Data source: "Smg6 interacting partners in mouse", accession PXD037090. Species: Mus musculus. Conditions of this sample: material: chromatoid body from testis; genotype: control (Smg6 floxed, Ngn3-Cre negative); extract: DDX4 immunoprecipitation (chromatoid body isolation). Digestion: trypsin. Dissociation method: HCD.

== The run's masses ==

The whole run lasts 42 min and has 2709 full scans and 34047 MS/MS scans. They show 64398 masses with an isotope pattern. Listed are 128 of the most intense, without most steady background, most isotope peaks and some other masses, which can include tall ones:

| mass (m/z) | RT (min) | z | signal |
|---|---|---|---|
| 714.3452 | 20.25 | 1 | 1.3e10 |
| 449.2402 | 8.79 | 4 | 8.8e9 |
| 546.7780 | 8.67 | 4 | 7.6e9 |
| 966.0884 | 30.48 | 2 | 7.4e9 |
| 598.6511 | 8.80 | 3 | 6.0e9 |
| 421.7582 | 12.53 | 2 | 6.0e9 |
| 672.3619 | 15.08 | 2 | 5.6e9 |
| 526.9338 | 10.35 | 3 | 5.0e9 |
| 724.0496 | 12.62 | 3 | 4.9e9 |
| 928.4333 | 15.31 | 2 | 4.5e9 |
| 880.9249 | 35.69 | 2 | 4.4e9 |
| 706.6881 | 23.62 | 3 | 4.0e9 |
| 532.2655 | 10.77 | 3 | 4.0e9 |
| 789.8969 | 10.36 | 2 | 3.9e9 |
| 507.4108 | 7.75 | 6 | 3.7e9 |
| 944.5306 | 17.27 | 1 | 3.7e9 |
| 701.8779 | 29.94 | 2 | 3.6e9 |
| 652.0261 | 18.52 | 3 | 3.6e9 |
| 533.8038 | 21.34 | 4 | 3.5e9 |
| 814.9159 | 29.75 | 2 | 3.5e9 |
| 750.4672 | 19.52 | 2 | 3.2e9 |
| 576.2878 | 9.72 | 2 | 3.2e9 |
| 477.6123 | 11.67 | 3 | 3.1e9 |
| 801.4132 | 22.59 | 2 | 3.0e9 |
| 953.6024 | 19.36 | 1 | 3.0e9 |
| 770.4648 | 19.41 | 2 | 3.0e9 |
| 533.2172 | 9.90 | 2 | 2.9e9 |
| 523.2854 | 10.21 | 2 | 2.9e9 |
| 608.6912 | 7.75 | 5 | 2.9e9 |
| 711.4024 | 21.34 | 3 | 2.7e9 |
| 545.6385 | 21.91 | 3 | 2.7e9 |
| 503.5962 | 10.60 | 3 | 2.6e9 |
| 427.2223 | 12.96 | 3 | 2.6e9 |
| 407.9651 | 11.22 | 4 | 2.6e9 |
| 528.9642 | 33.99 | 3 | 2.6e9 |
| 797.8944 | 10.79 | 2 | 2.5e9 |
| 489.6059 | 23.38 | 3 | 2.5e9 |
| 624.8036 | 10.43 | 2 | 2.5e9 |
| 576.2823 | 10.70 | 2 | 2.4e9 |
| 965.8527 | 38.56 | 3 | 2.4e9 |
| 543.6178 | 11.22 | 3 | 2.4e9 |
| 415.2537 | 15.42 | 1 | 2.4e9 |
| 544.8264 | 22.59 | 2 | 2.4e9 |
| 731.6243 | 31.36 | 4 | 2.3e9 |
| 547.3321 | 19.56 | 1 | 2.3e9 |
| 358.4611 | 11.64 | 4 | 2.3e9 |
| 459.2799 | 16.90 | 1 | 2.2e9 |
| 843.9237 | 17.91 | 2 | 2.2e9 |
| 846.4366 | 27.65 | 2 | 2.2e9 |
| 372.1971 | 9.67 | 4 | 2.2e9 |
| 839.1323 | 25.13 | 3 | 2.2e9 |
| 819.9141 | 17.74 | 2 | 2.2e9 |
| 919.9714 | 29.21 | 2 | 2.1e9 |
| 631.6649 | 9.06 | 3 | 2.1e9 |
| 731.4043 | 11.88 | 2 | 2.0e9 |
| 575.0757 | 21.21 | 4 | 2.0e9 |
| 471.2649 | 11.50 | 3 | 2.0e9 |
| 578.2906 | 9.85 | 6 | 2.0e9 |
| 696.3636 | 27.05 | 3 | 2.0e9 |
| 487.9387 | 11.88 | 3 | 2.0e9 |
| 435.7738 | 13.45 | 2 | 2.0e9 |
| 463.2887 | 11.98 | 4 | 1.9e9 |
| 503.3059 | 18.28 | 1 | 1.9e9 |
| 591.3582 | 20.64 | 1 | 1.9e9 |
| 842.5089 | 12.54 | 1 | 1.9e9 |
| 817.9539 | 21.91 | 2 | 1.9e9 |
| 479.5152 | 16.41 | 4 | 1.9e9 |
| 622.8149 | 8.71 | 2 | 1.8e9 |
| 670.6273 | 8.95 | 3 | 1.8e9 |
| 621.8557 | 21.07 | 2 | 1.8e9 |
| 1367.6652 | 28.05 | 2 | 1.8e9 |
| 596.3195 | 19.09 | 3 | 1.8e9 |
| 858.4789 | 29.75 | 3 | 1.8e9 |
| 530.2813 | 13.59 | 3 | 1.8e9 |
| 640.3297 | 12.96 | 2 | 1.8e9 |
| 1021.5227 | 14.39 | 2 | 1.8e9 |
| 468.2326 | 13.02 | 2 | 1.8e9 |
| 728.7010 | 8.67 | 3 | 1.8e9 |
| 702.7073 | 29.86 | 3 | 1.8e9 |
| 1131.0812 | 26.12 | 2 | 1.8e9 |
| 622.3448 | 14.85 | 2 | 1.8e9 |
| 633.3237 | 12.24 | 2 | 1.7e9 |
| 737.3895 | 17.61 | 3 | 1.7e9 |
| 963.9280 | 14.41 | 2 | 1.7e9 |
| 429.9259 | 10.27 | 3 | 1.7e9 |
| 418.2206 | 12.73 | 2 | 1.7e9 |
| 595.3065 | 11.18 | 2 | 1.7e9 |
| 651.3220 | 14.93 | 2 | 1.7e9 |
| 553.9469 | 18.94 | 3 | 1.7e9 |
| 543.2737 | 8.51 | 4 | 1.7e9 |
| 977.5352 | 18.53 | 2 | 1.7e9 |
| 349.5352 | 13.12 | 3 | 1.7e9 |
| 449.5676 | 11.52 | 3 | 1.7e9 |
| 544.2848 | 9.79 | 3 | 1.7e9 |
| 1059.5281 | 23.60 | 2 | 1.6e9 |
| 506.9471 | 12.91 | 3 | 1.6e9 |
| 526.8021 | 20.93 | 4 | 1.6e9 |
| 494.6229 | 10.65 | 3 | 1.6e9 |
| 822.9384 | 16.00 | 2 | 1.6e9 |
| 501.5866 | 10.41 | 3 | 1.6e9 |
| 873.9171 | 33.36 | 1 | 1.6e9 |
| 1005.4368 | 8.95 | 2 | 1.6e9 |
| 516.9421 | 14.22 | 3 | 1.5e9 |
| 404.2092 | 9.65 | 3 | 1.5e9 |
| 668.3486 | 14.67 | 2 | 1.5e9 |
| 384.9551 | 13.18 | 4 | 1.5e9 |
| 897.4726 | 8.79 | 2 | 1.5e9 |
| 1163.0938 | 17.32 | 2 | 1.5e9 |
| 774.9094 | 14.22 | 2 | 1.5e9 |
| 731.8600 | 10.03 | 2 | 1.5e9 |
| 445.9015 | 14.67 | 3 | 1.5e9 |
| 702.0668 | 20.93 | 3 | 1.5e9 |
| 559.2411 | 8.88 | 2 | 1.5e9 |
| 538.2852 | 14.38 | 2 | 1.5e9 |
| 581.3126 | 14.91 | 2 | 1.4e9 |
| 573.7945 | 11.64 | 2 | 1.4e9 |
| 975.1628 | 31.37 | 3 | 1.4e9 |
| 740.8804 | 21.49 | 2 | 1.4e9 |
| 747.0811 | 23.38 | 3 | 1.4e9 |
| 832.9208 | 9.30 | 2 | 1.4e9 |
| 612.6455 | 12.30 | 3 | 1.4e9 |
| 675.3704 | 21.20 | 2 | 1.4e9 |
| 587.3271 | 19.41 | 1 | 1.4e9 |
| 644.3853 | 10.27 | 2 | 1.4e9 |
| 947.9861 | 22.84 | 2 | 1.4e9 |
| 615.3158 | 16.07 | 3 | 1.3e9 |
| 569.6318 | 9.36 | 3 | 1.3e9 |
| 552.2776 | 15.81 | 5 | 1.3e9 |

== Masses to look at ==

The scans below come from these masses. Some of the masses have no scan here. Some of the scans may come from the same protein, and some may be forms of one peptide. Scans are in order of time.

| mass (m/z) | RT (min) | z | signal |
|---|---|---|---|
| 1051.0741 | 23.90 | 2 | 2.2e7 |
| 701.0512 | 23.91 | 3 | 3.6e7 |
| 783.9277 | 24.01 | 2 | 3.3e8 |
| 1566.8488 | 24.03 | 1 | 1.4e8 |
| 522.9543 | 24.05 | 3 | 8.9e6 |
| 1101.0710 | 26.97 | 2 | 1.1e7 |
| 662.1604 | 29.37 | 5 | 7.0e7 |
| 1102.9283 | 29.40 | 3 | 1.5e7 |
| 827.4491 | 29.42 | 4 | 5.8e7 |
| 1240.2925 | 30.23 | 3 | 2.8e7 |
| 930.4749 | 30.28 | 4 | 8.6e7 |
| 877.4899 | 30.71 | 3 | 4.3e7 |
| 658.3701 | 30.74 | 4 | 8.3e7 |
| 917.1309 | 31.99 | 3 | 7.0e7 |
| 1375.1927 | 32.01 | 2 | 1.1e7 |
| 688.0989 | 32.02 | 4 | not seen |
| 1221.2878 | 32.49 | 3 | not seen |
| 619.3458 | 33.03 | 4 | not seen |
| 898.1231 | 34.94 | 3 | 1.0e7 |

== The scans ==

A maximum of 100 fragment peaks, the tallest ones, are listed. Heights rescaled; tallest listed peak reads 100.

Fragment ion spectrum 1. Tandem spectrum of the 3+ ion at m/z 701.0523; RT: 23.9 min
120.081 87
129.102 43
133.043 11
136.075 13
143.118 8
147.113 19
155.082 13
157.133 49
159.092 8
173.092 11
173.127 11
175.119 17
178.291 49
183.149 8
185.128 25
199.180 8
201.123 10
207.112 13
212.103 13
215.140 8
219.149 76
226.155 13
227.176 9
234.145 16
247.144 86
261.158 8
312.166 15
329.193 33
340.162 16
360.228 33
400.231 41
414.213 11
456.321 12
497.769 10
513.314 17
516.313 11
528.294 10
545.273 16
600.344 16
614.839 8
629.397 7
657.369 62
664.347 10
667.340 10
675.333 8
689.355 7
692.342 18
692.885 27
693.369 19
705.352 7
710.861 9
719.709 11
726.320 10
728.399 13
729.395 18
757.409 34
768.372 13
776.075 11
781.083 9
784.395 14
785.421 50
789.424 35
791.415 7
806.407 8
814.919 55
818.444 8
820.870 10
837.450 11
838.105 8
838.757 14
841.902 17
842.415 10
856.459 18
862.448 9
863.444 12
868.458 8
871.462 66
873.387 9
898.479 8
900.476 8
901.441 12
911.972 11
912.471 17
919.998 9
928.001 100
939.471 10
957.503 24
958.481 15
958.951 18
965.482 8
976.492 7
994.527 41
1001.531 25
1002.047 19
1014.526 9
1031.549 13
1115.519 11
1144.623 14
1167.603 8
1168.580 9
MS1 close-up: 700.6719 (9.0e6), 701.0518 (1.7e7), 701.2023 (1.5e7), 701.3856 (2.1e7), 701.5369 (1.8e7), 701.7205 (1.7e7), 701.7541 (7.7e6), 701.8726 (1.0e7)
Peak assignments:
175.119 y1
329.193 y3
400.231 y4
513.314 y5
600.344 y6
657.369 y7
728.399 y8
785.421 y9
856.459 y10
957.503 y11
692.885 y15^2
757.409 y16^2
814.919 y17^2
871.462 y18^2
928.001 y19^2
1001.531 y20^2
247.144 b2
360.228 b3
1031.549 b9
1144.623 b10
312.166 y3-NH3
806.407 y17-NH3^2
862.448 y18-H2O^2
1014.526 b9-NH3
614.839 b11-NH3^2
219.149 a2
155.082 internal-PG
157.133 internal-LA-CO
173.092 internal-TA
173.127 internal-SL-CO
185.128 internal-LA
199.180 internal-LL-CO
201.123 internal-SL
215.140 internal-TI
227.176 internal-LL
261.158 internal-FL
120.081 imm. F
Top candidate: VFLLDEGRTITAGAGSLAPGR
Estimated confidence: firm, 99%

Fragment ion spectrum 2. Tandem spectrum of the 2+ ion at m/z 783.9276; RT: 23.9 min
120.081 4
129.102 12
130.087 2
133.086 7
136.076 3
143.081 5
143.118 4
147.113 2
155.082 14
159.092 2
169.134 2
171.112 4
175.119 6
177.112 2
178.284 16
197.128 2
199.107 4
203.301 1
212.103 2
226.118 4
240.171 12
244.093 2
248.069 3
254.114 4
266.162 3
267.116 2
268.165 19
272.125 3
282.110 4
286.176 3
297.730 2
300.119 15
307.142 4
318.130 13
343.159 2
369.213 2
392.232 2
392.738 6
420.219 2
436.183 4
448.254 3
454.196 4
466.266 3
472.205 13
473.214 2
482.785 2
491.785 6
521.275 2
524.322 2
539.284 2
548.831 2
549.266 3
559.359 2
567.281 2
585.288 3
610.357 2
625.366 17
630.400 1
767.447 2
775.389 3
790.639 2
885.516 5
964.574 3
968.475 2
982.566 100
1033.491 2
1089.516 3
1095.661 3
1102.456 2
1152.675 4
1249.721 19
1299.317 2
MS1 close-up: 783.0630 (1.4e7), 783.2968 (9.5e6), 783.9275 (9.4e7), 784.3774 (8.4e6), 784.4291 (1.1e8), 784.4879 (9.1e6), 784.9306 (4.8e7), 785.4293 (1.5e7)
Peak assignments:
175.119 y1
559.359 y5
630.400 y6
392.738 y8^2
885.516 y9
982.566 y10
491.785 y10^2
1095.661 y11
1152.675 y12
1249.721 y13
625.366 y13^2
318.130 b3
472.205 b5
585.288 b6
767.447 y8-NH3
482.785 y10-H2O^2
300.119 b3-H2O
454.196 b5-H2O
567.281 b6-H2O
143.118 internal-GL-CO
155.082 internal-PG
171.112 internal-GL
199.107 internal-TP
226.118 internal-PGA
268.165 internal-PGL
343.159 internal-STPG
369.213 internal-TPGL
466.266 internal-PGLPT
Top candidate: (+42.01)-SSTPGLPTPGASLALR
Estimated confidence: firm, 99%

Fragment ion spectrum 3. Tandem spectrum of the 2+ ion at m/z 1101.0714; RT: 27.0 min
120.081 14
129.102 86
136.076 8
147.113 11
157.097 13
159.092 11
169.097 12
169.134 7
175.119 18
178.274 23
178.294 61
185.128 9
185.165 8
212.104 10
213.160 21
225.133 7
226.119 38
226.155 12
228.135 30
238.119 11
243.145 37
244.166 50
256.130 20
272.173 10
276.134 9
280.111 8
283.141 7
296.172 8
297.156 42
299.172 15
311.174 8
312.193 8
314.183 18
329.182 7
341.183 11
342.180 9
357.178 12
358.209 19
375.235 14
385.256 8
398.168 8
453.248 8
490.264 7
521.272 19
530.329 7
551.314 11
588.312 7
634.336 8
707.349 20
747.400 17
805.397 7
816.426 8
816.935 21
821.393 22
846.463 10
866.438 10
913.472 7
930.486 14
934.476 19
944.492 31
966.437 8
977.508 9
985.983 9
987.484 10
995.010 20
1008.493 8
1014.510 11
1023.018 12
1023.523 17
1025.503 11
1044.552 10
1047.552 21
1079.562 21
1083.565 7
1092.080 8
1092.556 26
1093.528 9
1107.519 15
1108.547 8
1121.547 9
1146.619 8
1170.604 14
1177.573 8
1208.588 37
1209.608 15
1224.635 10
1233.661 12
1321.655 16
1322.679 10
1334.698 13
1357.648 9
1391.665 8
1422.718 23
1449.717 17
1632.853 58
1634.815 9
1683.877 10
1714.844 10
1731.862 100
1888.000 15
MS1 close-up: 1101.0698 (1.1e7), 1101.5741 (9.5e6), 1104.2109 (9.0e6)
Peak assignments:
147.113 y1
244.166 y2
358.209 y3
521.272 y4
707.349 y5
821.393 y6
934.476 y7
1047.552 y8
1146.619 y9
1233.661 y10
1334.698 y11
1449.717 y12
1634.815 y14
1731.862 y15
866.438 y15^2
930.486 y16^2
1023.018 y18^2
157.097 b1
228.135 b2
342.180 b3
634.336 b12^2
226.155 y2-H2O
341.183 y3-NH3
1714.844 y15-NH3
1014.510 y18-NH3^2
453.248 b4-NH3
913.472 b16-H2O^2
129.102 a1
314.183 a3
1092.080 parent-H2O^2
1092.556 parent-NH3^2
283.141 internal-PNA
398.168 internal-PNAD
136.076 imm. Y
159.092 imm. W
1023.523 y18^2 13C
Top candidate: (+43.01)-IANKPNADTSVLLNWYNPK
Estimated confidence: good, 90%

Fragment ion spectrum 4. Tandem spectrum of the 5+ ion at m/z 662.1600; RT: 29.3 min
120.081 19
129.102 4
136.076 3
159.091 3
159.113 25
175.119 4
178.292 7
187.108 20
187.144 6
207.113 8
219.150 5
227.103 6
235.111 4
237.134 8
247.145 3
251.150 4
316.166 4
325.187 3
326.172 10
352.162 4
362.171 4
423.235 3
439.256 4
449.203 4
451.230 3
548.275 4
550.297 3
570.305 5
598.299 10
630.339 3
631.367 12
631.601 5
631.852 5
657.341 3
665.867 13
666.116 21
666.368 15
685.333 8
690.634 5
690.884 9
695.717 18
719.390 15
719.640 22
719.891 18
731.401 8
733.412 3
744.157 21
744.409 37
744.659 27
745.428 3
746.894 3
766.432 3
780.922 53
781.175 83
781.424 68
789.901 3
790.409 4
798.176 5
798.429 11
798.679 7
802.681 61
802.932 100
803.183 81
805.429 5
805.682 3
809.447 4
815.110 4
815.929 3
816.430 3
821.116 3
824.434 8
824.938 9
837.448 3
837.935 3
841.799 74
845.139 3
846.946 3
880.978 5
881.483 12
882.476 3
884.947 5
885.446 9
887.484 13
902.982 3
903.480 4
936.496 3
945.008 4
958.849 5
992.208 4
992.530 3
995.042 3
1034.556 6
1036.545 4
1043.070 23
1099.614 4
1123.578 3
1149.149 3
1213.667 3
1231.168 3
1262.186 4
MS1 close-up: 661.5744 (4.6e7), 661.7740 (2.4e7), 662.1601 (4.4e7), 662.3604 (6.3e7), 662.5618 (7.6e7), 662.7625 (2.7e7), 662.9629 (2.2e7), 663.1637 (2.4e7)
Peak assignments:
175.119 y1
731.401 y12^2
824.434 y13^2
880.978 y14^2
945.008 y15^2
630.339 y15^3
1043.070 y17^2
695.717 y17^3
1099.614 y18^2
733.412 y18^3
1149.149 y19^2
766.432 y19^3
1213.667 y20^2
809.447 y20^3
1262.186 y21^2
841.799 y21^3
887.484 y22^3
958.849 y24^3
187.108 b2
548.275 b5
815.929 y13-NH3^2
936.496 y15-NH3^2
1034.556 y17-NH3^2
316.166 b3-H2O
159.113 a2
325.187 internal-PVQ
326.172 internal-PEV
352.162 internal-DVH
362.171 internal-FVD
439.256 internal-PEVI
449.203 internal-SFVD
451.230 internal-VDVH
120.081 imm. F
136.076 imm. Y
159.091 imm. W
816.430 y13-NH3^2 13C
824.938 y13^2 13C
Top candidate: VSFVDVHPEVIPVQLWGLVGQRREEYVR
Estimated confidence: firm, 99%

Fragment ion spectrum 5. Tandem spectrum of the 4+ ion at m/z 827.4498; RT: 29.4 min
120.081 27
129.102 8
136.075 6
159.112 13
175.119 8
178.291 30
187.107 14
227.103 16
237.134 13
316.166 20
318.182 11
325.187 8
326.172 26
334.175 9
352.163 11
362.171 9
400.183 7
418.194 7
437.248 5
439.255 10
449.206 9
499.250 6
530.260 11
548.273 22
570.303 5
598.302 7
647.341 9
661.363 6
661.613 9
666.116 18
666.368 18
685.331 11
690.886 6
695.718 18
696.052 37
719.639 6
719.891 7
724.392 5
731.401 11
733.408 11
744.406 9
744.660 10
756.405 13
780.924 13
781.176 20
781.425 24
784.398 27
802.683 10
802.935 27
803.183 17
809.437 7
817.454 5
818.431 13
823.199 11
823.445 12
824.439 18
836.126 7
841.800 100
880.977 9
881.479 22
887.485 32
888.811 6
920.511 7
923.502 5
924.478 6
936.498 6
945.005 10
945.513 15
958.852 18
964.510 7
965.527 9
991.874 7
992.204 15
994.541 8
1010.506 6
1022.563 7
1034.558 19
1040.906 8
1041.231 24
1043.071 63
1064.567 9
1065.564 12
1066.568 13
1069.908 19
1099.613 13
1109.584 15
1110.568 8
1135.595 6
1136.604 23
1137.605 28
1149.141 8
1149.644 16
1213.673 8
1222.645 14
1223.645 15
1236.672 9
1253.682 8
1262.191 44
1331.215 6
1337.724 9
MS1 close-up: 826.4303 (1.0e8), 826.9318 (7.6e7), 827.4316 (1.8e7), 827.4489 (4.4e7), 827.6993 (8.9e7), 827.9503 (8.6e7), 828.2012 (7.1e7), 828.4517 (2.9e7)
The same neutral mass as scan 4, at another charge and at about the same time. Recurring here: that scan's y18^3, y19^2, y20^2, y20^3, y21^2, y21^3, y22^3 and y24^3.
Peak assignments:
175.119 y1
437.248 y3
1135.595 y8
731.401 y12^2
824.439 y13^2
880.977 y14^2
945.005 y15^2
994.541 y16^2
1043.071 y17^2
695.718 y17^3
1099.613 y18^2
733.408 y18^3
1149.141 y19^2
1213.673 y20^2
809.437 y20^3
1262.191 y21^2
841.800 y21^3
887.485 y22^3
920.511 y23^3
958.852 y24^3
991.874 y25^3
1040.906 y26^3
780.924 y26^4
1069.908 y27^3
802.683 y27^4
187.107 b2
334.175 b3
548.273 b5
647.341 b6
784.398 b7
1010.506 b9
1222.645 b11
923.502 b16^2
936.498 y15-NH3^2
1034.558 y17-NH3^2
1253.682 y21-NH3^2
316.166 b3-H2O
530.260 b5-H2O
159.112 a2
756.405 a7
823.199 parent-NH3^4
227.103 internal-PE
237.134 internal-VH
325.187 internal-PVQ
326.172 internal-PEV
352.163 internal-DVH
362.171 internal-FVD
439.255 internal-PEVI
449.206 internal-SFVD
120.081 imm. F
136.075 imm. Y
696.052 y17^3 13C
781.176 y26^4 13C
781.425 y26^4 13C2
802.935 y27^4 13C
803.183 y27^4 13C2
823.445 parent-NH3^4 13C
945.513 y15^2 13C
992.204 y25^3 13C
1149.644 y19^2 13C
1223.645 b11 13C
Top candidate: VSFVDVHPEVIPVQLWGLVGQRREEYVR
Estimated confidence: firm, 99%

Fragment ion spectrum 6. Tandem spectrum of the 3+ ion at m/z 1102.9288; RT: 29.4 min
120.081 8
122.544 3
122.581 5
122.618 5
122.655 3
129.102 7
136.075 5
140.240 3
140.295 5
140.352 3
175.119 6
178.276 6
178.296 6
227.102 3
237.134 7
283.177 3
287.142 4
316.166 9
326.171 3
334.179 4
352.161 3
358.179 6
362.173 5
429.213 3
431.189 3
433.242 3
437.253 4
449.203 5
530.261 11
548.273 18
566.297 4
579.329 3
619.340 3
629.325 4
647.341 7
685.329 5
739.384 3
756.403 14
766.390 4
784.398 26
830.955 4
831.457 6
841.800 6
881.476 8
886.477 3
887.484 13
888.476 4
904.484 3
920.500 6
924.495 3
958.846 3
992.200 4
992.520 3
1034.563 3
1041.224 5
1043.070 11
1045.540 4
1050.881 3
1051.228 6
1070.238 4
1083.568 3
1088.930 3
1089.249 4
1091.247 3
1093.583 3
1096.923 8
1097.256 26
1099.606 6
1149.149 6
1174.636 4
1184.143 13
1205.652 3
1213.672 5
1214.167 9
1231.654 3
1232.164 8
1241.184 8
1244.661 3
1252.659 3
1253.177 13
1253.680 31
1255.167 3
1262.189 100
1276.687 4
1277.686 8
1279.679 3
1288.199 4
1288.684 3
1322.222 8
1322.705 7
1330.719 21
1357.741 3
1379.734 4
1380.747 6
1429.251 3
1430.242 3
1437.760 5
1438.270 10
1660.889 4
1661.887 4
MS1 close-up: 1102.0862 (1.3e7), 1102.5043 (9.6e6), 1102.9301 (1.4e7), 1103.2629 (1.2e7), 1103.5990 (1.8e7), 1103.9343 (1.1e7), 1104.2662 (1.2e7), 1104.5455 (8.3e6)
The same neutral mass as scan 4, at another charge and at about the same time. The peaks in common include scan 4's b5, y1, y17^2, y18^2, y19^2, y20^2 and y21^2.
Peak assignments:
175.119 y1
437.253 y3
566.297 y4
1043.070 y17^2
1099.606 y18^2
1149.149 y19^2
1213.672 y20^2
1262.189 y21^2
1330.719 y22^2
1437.760 y24^2
334.179 b3
433.242 b4
548.273 b5
647.341 b6
784.398 b7
1034.563 y17-NH3^2
1253.177 y21-H2O^2
1253.680 y21-NH3^2
1322.222 y22-NH3^2
1429.251 y24-NH3^2
316.166 b3-H2O
530.261 b5-H2O
629.325 b6-H2O
766.390 b7-H2O
619.340 a6
756.403 a7
1096.923 parent-H2O^3
1097.256 parent-NH3^3
227.102 internal-PE
237.134 internal-VH
326.171 internal-PEV
352.161 internal-DVH
362.173 internal-FVD
449.203 internal-SFVD
120.081 imm. F
136.075 imm. Y
1214.167 y20^2 13C
1438.270 y24^2 13C
Top candidate: VSFVDVHPEVIPVQLWGLVGQRREEYVR
Estimated confidence: good, 90%

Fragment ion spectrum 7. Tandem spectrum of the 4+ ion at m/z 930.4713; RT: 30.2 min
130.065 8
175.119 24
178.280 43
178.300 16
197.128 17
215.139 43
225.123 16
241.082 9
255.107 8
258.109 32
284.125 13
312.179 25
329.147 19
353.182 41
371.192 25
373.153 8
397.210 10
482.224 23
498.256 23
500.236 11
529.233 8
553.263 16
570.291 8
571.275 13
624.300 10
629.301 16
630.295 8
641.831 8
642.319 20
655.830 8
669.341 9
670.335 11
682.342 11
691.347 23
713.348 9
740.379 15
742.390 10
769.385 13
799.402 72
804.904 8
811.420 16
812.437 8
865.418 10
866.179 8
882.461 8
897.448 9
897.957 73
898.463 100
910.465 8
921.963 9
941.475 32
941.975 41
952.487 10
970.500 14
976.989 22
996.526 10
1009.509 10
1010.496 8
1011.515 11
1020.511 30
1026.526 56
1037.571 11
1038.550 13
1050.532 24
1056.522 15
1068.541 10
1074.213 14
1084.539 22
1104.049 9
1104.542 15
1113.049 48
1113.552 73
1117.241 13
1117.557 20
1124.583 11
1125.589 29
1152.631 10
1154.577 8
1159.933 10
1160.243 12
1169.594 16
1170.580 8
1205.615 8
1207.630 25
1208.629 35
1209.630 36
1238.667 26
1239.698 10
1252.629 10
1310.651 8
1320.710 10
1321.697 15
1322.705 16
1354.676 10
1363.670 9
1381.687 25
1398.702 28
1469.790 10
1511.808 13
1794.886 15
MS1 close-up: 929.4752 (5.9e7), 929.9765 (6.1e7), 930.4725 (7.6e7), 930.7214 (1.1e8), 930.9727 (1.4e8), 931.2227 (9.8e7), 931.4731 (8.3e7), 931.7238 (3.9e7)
Peak assignments:
175.119 y1
312.179 y2
498.256 y3
629.301 y4
742.390 y5
799.402 y6
898.463 y7
1026.526 y8
1125.589 y9
1238.667 y10
1398.702 y11
1511.808 y12
1794.886 y15
897.957 y15^2
941.475 y16^2
976.989 y17^2
1020.511 y18^2
1084.539 y20^2
1113.049 y21^2
1169.594 y22^2
371.192 b3
500.236 b4
571.275 b5
642.319 b6
713.348 b7
970.500 b9
1124.583 b11
1310.651 b12
655.830 b12^2
1381.687 b13
691.347 b13^2
804.904 b16^2
1011.515 b21^2
1104.542 b23^2
1104.049 y21-H2O^2
225.123 b2-H2O
353.182 b3-H2O
482.224 b4-H2O
553.263 b5-H2O
624.300 b6-H2O
952.487 b9-H2O
1009.509 b10-H2O
1010.496 b10-NH3
1363.670 b13-H2O
682.342 b13-H2O^2
910.465 b19-H2O^2
215.139 a2
258.109 internal-QE
284.125 internal-PGE
329.147 internal-QEA
397.210 internal-PGEL
941.975 y16^2 13C
1113.552 y21^2 13C
Top candidate: EIQEAAATRGPWALGGASASPGELC(+57.02)LVQVGLMWHR
Estimated confidence: firm, 99%

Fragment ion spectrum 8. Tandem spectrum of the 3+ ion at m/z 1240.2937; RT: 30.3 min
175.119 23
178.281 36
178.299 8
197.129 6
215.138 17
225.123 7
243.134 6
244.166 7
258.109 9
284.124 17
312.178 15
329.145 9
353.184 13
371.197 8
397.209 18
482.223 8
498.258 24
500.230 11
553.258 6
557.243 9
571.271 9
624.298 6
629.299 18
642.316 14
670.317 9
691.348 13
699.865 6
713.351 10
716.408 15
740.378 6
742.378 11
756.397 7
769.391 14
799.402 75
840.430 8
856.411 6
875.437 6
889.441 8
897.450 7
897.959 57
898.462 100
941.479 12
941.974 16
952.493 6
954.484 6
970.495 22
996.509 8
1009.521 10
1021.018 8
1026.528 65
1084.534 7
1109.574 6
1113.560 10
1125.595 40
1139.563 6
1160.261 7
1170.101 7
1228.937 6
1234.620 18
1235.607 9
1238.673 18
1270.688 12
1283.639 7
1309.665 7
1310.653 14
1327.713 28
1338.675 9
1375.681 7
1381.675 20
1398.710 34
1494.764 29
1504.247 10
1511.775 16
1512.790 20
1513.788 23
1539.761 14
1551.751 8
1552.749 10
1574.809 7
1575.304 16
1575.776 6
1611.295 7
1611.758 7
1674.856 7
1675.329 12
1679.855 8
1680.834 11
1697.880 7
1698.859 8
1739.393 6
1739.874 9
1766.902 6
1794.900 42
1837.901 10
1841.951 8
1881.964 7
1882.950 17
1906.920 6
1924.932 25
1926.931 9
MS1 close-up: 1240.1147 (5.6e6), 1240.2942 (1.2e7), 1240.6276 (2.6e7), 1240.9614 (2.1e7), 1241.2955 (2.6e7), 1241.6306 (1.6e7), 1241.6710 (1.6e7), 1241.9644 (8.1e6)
The same neutral mass as scan 7, at another charge and at about the same time. Shared peaks include scan 7's y8, y9, y10, y11, y15, y15^2, y16^2 and y20^2.
Peak assignments:
175.119 y1
312.178 y2
498.258 y3
629.299 y4
742.378 y5
799.402 y6
898.462 y7
1026.528 y8
1125.595 y9
1238.673 y10
1398.710 y11
699.865 y11^2
1511.775 y12
756.397 y12^2
1697.880 y14
1794.900 y15
897.959 y15^2
1881.964 y16
941.479 y16^2
1084.534 y20^2
1574.809 y30^2
1674.856 y32^2
243.134 b2
371.197 b3
500.230 b4
571.271 b5
642.316 b6
713.351 b7
970.495 b9
1310.653 b12
1381.675 b13
691.348 b13^2
1494.764 b14
1679.855 b17
840.430 b17^2
1766.902 b18
1837.901 b19
1924.932 b20
1611.295 b32^2
1680.834 y14-NH3
889.441 y15-NH3^2
225.123 b2-H2O
353.184 b3-H2O
482.223 b4-H2O
553.258 b5-H2O
624.298 b6-H2O
952.493 b9-H2O
1009.521 b10-H2O
875.437 b18-NH3^2
1906.920 b20-H2O
954.484 b20-NH3^2
1338.675 b27-NH3^2
215.138 a2
1234.620 parent-NH3^3
258.109 internal-QE
284.124 internal-PGE
329.145 internal-QEA
397.209 internal-PGEL
557.243 internal-PGELC(+57.02)
941.974 y16^2 13C
1512.790 y12 13C
1513.788 y12 13C2
1575.304 y30^2 13C
Top candidate: EIQEAAATRGPWALGGASASPGELC(+57.02)LVQVGLMWHR
Estimated confidence: firm, 99%

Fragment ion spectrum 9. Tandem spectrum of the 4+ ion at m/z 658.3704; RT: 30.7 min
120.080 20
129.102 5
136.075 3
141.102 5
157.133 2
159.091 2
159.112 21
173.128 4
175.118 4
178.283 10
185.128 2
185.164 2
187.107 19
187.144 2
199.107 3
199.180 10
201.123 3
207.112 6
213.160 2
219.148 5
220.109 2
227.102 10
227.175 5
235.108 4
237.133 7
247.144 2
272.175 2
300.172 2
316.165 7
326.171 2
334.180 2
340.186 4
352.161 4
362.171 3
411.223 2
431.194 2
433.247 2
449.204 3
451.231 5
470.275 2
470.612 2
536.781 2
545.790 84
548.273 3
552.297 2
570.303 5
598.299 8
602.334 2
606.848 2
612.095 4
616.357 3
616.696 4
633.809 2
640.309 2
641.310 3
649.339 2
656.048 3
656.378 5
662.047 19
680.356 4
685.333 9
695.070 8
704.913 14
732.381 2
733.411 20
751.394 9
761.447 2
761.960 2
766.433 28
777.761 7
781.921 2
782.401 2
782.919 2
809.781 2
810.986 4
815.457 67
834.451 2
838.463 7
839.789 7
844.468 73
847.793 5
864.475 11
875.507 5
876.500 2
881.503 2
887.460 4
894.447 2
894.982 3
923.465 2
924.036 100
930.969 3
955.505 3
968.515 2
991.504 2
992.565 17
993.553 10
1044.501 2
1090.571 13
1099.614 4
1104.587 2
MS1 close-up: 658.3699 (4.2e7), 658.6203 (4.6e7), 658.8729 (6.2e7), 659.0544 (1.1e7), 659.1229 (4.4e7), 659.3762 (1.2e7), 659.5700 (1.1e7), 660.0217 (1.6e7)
Relative to scan 4, the neutral mass is about 676.31 Da lighter. The peaks in common include scan 4's b2, b5 and y1. Moved by the same mass, divided by the ion's charge: that scan's y15^2 to 606.848 (y10^2 here), y17^2 to 704.913 (y12^2 here), y17^3 to 470.275 (y12^3 here), y18^2 to 761.447 (y13^2 here), y19^2 to 810.986 (y14^2 here).
Peak assignments:
175.118 y1
606.848 y10^2
656.378 y11^2
704.913 y12^2
470.275 y12^3
761.447 y13^2
810.986 y14^2
875.507 y15^2
924.036 y16^2
616.357 y16^3
992.565 y17^2
662.047 y17^3
695.070 y18^3
1099.614 y19^2
733.411 y19^3
766.433 y20^3
815.457 y21^3
844.468 y22^3
187.107 b2
334.180 b3
433.247 b4
548.273 b5
316.165 b3-H2O
159.112 a2
185.164 internal-VI-CO
199.107 internal-PE-CO
207.112 internal-SF-CO
213.160 internal-VI
219.148 internal-FV-CO
227.102 internal-PE
235.108 internal-SF
237.133 internal-VH
247.144 internal-FV
272.175 internal-LW-CO
300.172 internal-LW
326.171 internal-PEV
352.161 internal-DVH
362.171 internal-FVD
449.204 internal-SFVD
451.231 internal-VDVH
120.080 imm. F
159.091 imm. W
470.612 y12^3 13C
616.696 y16^3 13C
Top candidate: VSFVDVHPEVIPVQLWGLVGQRR
Estimated confidence: firm, 99%

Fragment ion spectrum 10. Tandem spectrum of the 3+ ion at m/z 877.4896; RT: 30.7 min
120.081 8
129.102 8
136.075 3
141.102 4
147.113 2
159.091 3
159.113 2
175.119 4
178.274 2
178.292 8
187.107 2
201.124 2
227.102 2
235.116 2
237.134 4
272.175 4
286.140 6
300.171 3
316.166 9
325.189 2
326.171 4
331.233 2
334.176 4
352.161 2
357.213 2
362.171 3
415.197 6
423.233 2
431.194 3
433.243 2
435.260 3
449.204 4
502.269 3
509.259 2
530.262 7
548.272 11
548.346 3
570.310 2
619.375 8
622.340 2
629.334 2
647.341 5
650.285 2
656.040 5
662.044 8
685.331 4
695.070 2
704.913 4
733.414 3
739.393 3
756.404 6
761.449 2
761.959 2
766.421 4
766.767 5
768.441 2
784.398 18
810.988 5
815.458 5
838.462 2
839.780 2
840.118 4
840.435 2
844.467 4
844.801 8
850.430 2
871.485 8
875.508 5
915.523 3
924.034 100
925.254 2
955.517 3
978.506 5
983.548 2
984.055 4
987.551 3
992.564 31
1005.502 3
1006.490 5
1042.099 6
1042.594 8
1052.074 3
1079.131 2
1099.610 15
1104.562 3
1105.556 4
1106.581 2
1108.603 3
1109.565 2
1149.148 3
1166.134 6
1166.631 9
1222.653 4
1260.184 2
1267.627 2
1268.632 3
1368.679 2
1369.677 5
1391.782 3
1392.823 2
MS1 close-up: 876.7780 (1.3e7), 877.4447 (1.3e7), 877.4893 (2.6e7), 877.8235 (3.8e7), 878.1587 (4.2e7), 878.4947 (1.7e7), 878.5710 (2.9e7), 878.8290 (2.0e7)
The same neutral mass as scan 9, at another charge and at about the same time. Shared peaks include that scan's y13^2, y14^2, y15^2, y16^2, y17^2, y19^2, y21^3 and y22^3.
Peak assignments:
175.119 y1
704.913 y12^2
761.449 y13^2
810.988 y14^2
875.508 y15^2
924.034 y16^2
992.564 y17^2
1042.099 y18^2
1099.610 y19^2
1149.148 y20^2
815.458 y21^3
844.467 y22^3
187.107 b2
334.176 b3
433.243 b4
548.272 b5
647.341 b6
784.398 b7
1109.565 b10
1222.653 b11
768.441 y7-NH3
1391.782 y12-NH3
915.523 y16-NH3^2
984.055 y17-NH3^2
316.166 b3-H2O
530.262 b5-H2O
629.334 b6-H2O
159.113 a2
756.404 a7
871.485 parent-H2O^3
227.102 internal-PE
237.134 internal-VH
272.175 internal-LW-CO
300.171 internal-LW
325.189 internal-PVQ
326.171 internal-PEV
352.161 internal-DVH
362.171 internal-FVD
449.204 internal-SFVD
120.081 imm. F
159.091 imm. W
844.801 y22^3 13C
1042.594 y18^2 13C
Top candidate: VSFVDVHPEVIPVQLWGLVGQRR
Estimated confidence: firm, 99%

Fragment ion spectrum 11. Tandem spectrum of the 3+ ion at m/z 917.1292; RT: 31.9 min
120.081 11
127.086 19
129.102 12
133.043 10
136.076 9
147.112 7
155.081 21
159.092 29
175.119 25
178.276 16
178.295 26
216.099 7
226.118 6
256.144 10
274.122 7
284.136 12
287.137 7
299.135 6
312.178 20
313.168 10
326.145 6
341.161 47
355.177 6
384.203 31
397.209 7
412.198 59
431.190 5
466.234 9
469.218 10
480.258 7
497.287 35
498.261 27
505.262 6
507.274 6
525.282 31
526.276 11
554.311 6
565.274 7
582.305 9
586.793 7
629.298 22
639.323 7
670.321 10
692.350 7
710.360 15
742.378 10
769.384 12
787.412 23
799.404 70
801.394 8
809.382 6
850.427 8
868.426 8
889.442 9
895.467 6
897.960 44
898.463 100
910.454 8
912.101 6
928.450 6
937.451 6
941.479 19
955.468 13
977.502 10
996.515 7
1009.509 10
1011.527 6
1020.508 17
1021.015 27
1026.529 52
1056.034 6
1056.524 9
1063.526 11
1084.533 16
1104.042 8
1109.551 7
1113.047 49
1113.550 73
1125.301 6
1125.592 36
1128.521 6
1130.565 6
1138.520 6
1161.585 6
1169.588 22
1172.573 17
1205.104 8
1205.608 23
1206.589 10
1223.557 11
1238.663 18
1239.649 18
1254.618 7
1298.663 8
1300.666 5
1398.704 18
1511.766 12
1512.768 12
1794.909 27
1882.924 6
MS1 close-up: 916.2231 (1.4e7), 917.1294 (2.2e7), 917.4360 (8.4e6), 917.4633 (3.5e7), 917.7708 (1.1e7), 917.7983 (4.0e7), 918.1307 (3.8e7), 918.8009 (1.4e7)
Compared with scan 7, the neutral mass is about 969.49 Da lighter. The peaks in common include that scan's y11, y15, y15^2, y16^2, y18^2, y20^2, y21^2 and y22^2. Moved by the same mass: that scan's b12 to 341.161 (b3 here), b13 to 412.198 (b4 here).
Peak assignments:
175.119 y1
312.178 y2
498.261 y3
629.298 y4
742.378 y5
799.404 y6
898.463 y7
1026.529 y8
1125.592 y9
1238.663 y10
1398.704 y11
1794.909 y15
897.960 y15^2
941.479 y16^2
1020.508 y18^2
1056.034 y19^2
1084.533 y20^2
1113.047 y21^2
1169.588 y22^2
1205.104 y23^2
155.081 b2
341.161 b3
412.198 b4
525.282 b5
582.305 b6
639.323 b7
710.360 b8
868.426 b10
955.468 b11
1109.551 b13
1009.509 y8-NH3
505.262 y8-NH3^2
889.442 y15-NH3^2
1104.042 y21-H2O^2
507.274 b5-H2O
692.350 b8-H2O
850.427 b10-H2O
937.451 b11-H2O
127.086 a2
313.168 a3
384.203 a4
497.287 a5
554.311 a6
216.099 internal-GAS
274.122 internal-LC(+57.02)
287.137 internal-GASA
355.177 internal-PWA
397.209 internal-PGEL
670.321 internal-PGELC(+57.02)L
133.043 imm. C(cam)
159.092 imm. W
1021.015 y18^2 13C
1113.550 y21^2 13C
Top candidate: GPWALGGASASPGELC(+57.02)LVQVGLMWHR
Estimated confidence: firm, 99%

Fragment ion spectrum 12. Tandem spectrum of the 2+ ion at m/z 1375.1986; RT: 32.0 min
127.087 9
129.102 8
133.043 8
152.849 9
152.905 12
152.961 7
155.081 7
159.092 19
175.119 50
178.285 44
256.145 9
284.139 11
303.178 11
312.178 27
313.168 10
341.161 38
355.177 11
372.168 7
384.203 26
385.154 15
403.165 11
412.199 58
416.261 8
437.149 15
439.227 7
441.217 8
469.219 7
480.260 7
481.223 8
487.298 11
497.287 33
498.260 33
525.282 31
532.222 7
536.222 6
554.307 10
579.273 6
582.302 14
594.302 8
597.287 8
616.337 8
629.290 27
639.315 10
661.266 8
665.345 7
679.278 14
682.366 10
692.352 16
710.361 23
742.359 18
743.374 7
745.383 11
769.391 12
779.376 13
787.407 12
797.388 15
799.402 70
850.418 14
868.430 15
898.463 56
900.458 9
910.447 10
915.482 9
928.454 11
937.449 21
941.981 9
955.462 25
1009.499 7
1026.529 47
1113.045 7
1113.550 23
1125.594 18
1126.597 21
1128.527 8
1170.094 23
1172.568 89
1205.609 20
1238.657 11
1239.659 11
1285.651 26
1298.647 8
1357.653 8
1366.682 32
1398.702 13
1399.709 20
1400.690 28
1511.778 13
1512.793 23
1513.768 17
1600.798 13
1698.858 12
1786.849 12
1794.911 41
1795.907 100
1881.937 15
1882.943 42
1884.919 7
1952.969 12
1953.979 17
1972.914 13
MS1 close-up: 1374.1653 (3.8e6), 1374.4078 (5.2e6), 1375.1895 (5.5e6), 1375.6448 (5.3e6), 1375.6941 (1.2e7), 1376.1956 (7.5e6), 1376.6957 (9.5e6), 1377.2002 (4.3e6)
The same neutral mass as scan 11, in a different charge state and at about the same time. The peaks in common include scan 11's y4, y6, y7, y8, y9, y11, y15 and y21^2.
Peak assignments:
175.119 y1
312.178 y2
498.260 y3
629.290 y4
799.402 y6
898.463 y7
1026.529 y8
1125.594 y9
1398.702 y11
1511.778 y12
1794.911 y15
1881.937 y16
1952.969 y17
1113.045 y21^2
155.081 b2
341.161 b3
412.199 b4
525.282 b5
582.302 b6
639.315 b7
710.361 b8
797.388 b9
868.430 b10
955.462 b11
481.223 y3-NH3
1009.499 y8-NH3
692.352 b8-H2O
779.376 b9-H2O
850.418 b10-H2O
937.449 b11-H2O
127.087 a2
313.168 a3
384.203 a4
497.287 a5
554.307 a6
682.366 a8
1366.682 parent-NH3^2
256.145 internal-PW-CO
284.139 internal-PW
355.177 internal-PWA
385.154 internal-ELC(+57.02)-H2O
403.165 internal-ELC(+57.02)
133.043 imm. C(cam)
159.092 imm. W
1126.597 y9 13C
1399.709 y11 13C
1512.793 y12 13C
1953.979 y17 13C
Top candidate: GPWALGGASASPGELC(+57.02)LVQVGLMWHR
Estimated confidence: good, 90%

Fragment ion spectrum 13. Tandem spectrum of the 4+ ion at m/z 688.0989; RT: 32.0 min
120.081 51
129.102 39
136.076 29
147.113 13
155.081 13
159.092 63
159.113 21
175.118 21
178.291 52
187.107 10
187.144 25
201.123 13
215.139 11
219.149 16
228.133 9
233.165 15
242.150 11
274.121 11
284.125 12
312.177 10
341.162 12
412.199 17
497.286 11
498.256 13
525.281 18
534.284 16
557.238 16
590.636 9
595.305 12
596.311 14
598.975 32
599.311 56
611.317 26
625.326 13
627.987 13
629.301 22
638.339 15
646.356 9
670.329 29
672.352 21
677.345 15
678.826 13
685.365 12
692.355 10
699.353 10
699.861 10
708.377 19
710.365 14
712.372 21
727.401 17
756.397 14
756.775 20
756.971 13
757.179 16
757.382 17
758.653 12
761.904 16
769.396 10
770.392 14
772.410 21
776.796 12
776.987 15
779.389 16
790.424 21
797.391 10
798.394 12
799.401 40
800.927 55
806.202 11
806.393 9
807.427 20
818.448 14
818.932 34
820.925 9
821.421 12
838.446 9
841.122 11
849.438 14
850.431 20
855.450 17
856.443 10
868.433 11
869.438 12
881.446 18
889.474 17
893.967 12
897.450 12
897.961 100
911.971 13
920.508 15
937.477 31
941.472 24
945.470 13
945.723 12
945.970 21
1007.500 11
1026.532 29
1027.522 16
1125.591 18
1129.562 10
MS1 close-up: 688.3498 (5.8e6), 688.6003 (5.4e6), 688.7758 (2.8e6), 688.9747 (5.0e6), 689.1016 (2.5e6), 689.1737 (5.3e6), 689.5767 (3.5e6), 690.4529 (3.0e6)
Same neutral mass as scan 11, in a different charge state and at about the same time. The peaks in common include scan 11's y2, y3, y4, y6, y8, y9, y15^2 and y16^2.
Peak assignments:
175.118 y1
312.177 y2
498.256 y3
629.301 y4
799.401 y6
1026.532 y8
1125.591 y9
699.861 y11^2
756.397 y12^2
820.925 y13^2
849.438 y14^2
897.961 y15^2
598.975 y15^3
941.472 y16^2
627.987 y16^3
155.081 b2
341.162 b3
412.199 b4
525.281 b5
710.365 b8
797.391 b9
868.433 b10
881.446 y7-NH3
692.355 b8-H2O
779.389 b9-H2O
850.431 b10-H2O
497.286 a5
769.396 a9
228.133 internal-LGG
242.150 internal-ALG
284.125 internal-PGE
557.238 internal-PGELC(+57.02)
159.092 imm. W
599.311 y15^3 13C
821.421 y13^2 13C
869.438 b10 13C
Top candidate: GPWALGGASASPGELC(+57.02)LVQVGLMWHR
Estimated confidence: firm, 99%

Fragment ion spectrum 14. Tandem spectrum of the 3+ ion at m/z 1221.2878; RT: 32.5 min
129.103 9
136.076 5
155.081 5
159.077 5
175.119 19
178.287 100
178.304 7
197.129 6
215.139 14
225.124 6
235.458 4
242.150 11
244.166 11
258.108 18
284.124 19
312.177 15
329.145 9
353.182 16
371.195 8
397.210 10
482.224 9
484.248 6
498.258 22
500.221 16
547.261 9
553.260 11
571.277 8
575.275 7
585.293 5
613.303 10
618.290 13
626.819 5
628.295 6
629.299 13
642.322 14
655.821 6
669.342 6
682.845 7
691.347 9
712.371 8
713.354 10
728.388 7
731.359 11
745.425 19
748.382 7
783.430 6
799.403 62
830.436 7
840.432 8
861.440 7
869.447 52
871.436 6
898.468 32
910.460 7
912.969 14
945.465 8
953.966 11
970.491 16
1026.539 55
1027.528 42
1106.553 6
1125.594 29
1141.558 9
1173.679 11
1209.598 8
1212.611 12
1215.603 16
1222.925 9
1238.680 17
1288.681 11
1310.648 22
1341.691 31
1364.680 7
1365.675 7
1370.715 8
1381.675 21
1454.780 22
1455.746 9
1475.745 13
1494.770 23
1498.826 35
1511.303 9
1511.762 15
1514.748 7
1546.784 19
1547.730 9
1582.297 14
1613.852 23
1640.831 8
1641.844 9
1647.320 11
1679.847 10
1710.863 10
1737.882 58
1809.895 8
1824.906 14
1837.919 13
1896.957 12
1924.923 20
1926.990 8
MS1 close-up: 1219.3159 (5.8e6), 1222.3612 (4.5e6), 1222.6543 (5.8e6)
Against scan 7, this peptide measures about 57.01 Da lighter. Recurring here: that scan's y2, y3, y4, y6, y7, y8, y9 and y10. Moved by the same mass, divided by the ion's charge: that scan's y11 to 1341.691, y12 to 1454.780, y15 to 1737.882, y15^2 to 869.447, y16^2 to 912.969.
Peak assignments:
175.119 y1
312.177 y2
498.258 y3
629.299 y4
799.403 y6
898.468 y7
1026.539 y8
1125.594 y9
1238.680 y10
1341.691 y11
1454.780 y12
1640.831 y14
1737.882 y15
869.447 y15^2
1824.906 y16
912.969 y16^2
371.195 b3
571.277 b5
642.322 b6
713.354 b7
970.491 b9
1027.528 b10
1310.648 b12
655.821 b12^2
1381.675 b13
691.347 b13^2
1494.770 b14
1679.847 b17
840.432 b17^2
1837.919 b19
1924.923 b20
225.124 b2-H2O
353.182 b3-H2O
482.224 b4-H2O
553.260 b5-H2O
1106.553 b11-H2O
1364.680 b13-NH3
682.845 b13-NH3^2
910.460 b19-H2O^2
953.966 b20-H2O^2
215.139 a2
1896.957 a20
1215.603 parent-NH3^3
155.081 internal-GP
159.077 internal-AS
242.150 internal-IQ
258.108 internal-QE
284.124 internal-PGE
329.145 internal-QEA
397.210 internal-PGEL
613.303 internal-PGELCL
1365.675 b13-NH3 13C
1641.844 y14 13C
Top candidate: EIQEAAATRGPWALGGASASPGELCLVQVGLMWHR
Estimated confidence: firm, 99%

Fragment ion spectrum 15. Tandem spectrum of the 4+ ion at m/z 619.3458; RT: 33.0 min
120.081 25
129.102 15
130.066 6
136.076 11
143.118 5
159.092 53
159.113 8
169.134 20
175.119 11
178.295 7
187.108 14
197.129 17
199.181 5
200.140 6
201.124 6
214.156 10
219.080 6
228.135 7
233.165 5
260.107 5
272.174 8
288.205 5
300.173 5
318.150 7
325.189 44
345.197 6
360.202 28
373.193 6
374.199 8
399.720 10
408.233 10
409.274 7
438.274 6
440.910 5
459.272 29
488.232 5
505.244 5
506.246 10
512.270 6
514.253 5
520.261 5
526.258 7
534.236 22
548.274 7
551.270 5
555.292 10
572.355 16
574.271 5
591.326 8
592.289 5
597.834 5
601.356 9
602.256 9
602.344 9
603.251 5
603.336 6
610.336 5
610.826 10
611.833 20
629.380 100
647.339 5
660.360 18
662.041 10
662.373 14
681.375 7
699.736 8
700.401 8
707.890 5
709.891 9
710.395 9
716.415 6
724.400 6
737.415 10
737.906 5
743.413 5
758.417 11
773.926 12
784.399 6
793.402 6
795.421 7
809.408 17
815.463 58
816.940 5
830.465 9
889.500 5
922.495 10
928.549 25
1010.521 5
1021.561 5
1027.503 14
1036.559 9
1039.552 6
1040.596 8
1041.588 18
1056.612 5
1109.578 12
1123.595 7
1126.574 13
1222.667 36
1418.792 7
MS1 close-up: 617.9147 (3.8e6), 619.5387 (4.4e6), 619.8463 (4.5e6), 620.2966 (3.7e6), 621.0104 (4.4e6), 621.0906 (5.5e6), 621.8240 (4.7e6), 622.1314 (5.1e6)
Relative to scan 10, this peptide measures about 156.09 Da lighter. Shared peaks include scan 10's b2, b5, b6, b7, b10, b11 and y1. Shifted by that mass, divided by the ion's charge: that scan's y19^2 to 1021.561 (y18^2 here).
Peak assignments:
175.119 y1
360.202 y3
459.272 y4
572.355 y5
629.380 y6
815.463 y7
408.233 y7^2
928.549 y8
1056.612 y9
1021.561 y18^2
681.375 y18^3
187.108 b2
548.274 b5
647.339 b6
784.399 b7
1010.521 b9
1109.578 b10
555.292 b10^2
1222.667 b11
611.833 b11^2
660.360 b12^2
1418.792 b13
709.891 b13^2
773.926 b14^2
830.465 b15^2
399.720 y7-NH3^2
1039.552 y9-NH3
159.113 a2
169.134 internal-PV-CO
197.129 internal-PV
200.140 internal-VQ-CO
228.135 internal-VQ
300.173 internal-LW
325.189 internal-PVQ
438.274 internal-IPVQ
120.081 imm. F
159.092 imm. W
710.395 b13^2 13C
Top candidate: VSFVDVHPEVIPVQLWGLVGQR
Estimated confidence: firm, 99%

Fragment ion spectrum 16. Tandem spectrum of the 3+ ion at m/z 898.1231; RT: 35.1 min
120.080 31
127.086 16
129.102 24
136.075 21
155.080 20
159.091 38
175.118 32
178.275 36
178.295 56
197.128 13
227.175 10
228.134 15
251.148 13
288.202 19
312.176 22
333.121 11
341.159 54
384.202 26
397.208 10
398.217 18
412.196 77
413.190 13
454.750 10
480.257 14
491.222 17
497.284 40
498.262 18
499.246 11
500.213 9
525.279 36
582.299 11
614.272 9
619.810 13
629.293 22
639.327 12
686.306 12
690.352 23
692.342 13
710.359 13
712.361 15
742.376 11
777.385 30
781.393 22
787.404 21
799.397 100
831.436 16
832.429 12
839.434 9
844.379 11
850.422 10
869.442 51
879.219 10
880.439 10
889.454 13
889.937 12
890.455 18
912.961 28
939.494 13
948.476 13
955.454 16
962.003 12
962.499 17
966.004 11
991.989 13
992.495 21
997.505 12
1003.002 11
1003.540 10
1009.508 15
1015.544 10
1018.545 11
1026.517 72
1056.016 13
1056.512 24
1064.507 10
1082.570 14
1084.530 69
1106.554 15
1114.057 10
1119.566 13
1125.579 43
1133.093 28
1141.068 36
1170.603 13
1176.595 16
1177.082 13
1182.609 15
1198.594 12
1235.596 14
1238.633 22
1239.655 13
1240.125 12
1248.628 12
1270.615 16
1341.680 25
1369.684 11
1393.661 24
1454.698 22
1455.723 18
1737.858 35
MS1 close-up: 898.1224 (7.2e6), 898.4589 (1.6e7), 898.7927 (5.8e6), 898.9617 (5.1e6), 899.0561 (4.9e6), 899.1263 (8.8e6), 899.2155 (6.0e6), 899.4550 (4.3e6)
Relative to scan 11, the neutral mass is about 57.02 Da lighter. Recurring here: that scan's b11, y1, y2, y4, y5, y6, y8 and y9. Moved by the same mass, divided by the ion's charge: scan 11's y11 to 1341.680, y15 to 1737.858, y15^2 to 869.442, y16^2 to 912.961, y18^2 to 991.989.
Peak assignments:
175.118 y1
312.176 y2
629.293 y4
742.376 y5
799.397 y6
1026.517 y8
1125.579 y9
1341.680 y11
1737.858 y15
869.442 y15^2
912.961 y16^2
948.476 y17^2
991.989 y18^2
1056.016 y20^2
1084.530 y21^2
1141.068 y22^2
1176.595 y23^2
155.080 b2
341.159 b3
412.196 b4
525.279 b5
582.299 b6
639.327 b7
710.359 b8
955.454 b11
1009.508 y8-NH3
692.342 b8-H2O
850.422 b10-H2O
127.086 a2
384.202 a4
497.284 a5
228.134 internal-VQ
397.208 internal-PGEL
500.213 internal-PGELC
159.091 imm. W
992.495 y18^2 13C
1056.512 y20^2 13C
Top candidate: GPWALGGASASPGELCLVQVGLMWHR
Estimated confidence: firm, 99%

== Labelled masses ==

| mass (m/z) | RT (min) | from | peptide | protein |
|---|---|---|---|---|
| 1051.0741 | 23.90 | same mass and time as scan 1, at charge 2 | VFLLDEGRTITAGAGSLAPGR | Tdrd6 |
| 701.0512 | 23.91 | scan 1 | VFLLDEGRTITAGAGSLAPGR | Tdrd6 |
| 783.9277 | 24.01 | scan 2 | (+42.01)-SSTPGLPTPGASLALR | Tdrd6 |
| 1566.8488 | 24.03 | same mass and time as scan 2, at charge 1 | (+42.01)-SSTPGLPTPGASLALR | Tdrd6 |
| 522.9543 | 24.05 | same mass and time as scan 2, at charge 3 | (+42.01)-SSTPGLPTPGASLALR | Tdrd6 |
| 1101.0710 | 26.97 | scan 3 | (+43.01)-IANKPNADTSVLLNWYNPK | a variant or close relative of Tdrd6 |
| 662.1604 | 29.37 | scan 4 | VSFVDVHPEVIPVQLWGLVGQRREEYVR | Tdrd6 |
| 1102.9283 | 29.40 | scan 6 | VSFVDVHPEVIPVQLWGLVGQRREEYVR | Tdrd6 |
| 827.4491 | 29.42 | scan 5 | VSFVDVHPEVIPVQLWGLVGQRREEYVR | Tdrd6 |
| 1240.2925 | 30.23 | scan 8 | EIQEAAATRGPWALGGASASPGELC(+57.02)LVQVGLMWHR | Tdrd6 |
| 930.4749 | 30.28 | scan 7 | EIQEAAATRGPWALGGASASPGELC(+57.02)LVQVGLMWHR | Tdrd6 |
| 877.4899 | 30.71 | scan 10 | VSFVDVHPEVIPVQLWGLVGQRR | Tdrd6 |
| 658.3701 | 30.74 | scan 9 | VSFVDVHPEVIPVQLWGLVGQRR | Tdrd6 |
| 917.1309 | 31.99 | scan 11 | GPWALGGASASPGELC(+57.02)LVQVGLMWHR | Tdrd6 |
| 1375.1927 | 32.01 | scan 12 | GPWALGGASASPGELC(+57.02)LVQVGLMWHR | Tdrd6 |
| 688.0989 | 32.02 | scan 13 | GPWALGGASASPGELC(+57.02)LVQVGLMWHR | Tdrd6 |
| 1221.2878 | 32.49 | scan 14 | EIQEAAATRGPWALGGASASPGELCLVQVGLMWHR | Tdrd6 |
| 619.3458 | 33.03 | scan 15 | VSFVDVHPEVIPVQLWGLVGQR | Tdrd6 |
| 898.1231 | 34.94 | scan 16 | GPWALGGASASPGELCLVQVGLMWHR | Tdrd6 |

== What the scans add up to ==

- Scans 1, 2, 3, 4, 5, 6, 7, 8, 9, 10, 11, 12, 13, 14, 15 and 16: 8 peptides of Tudor domain-containing protein 6 (Tdrd6, P61407) or of its close relatives.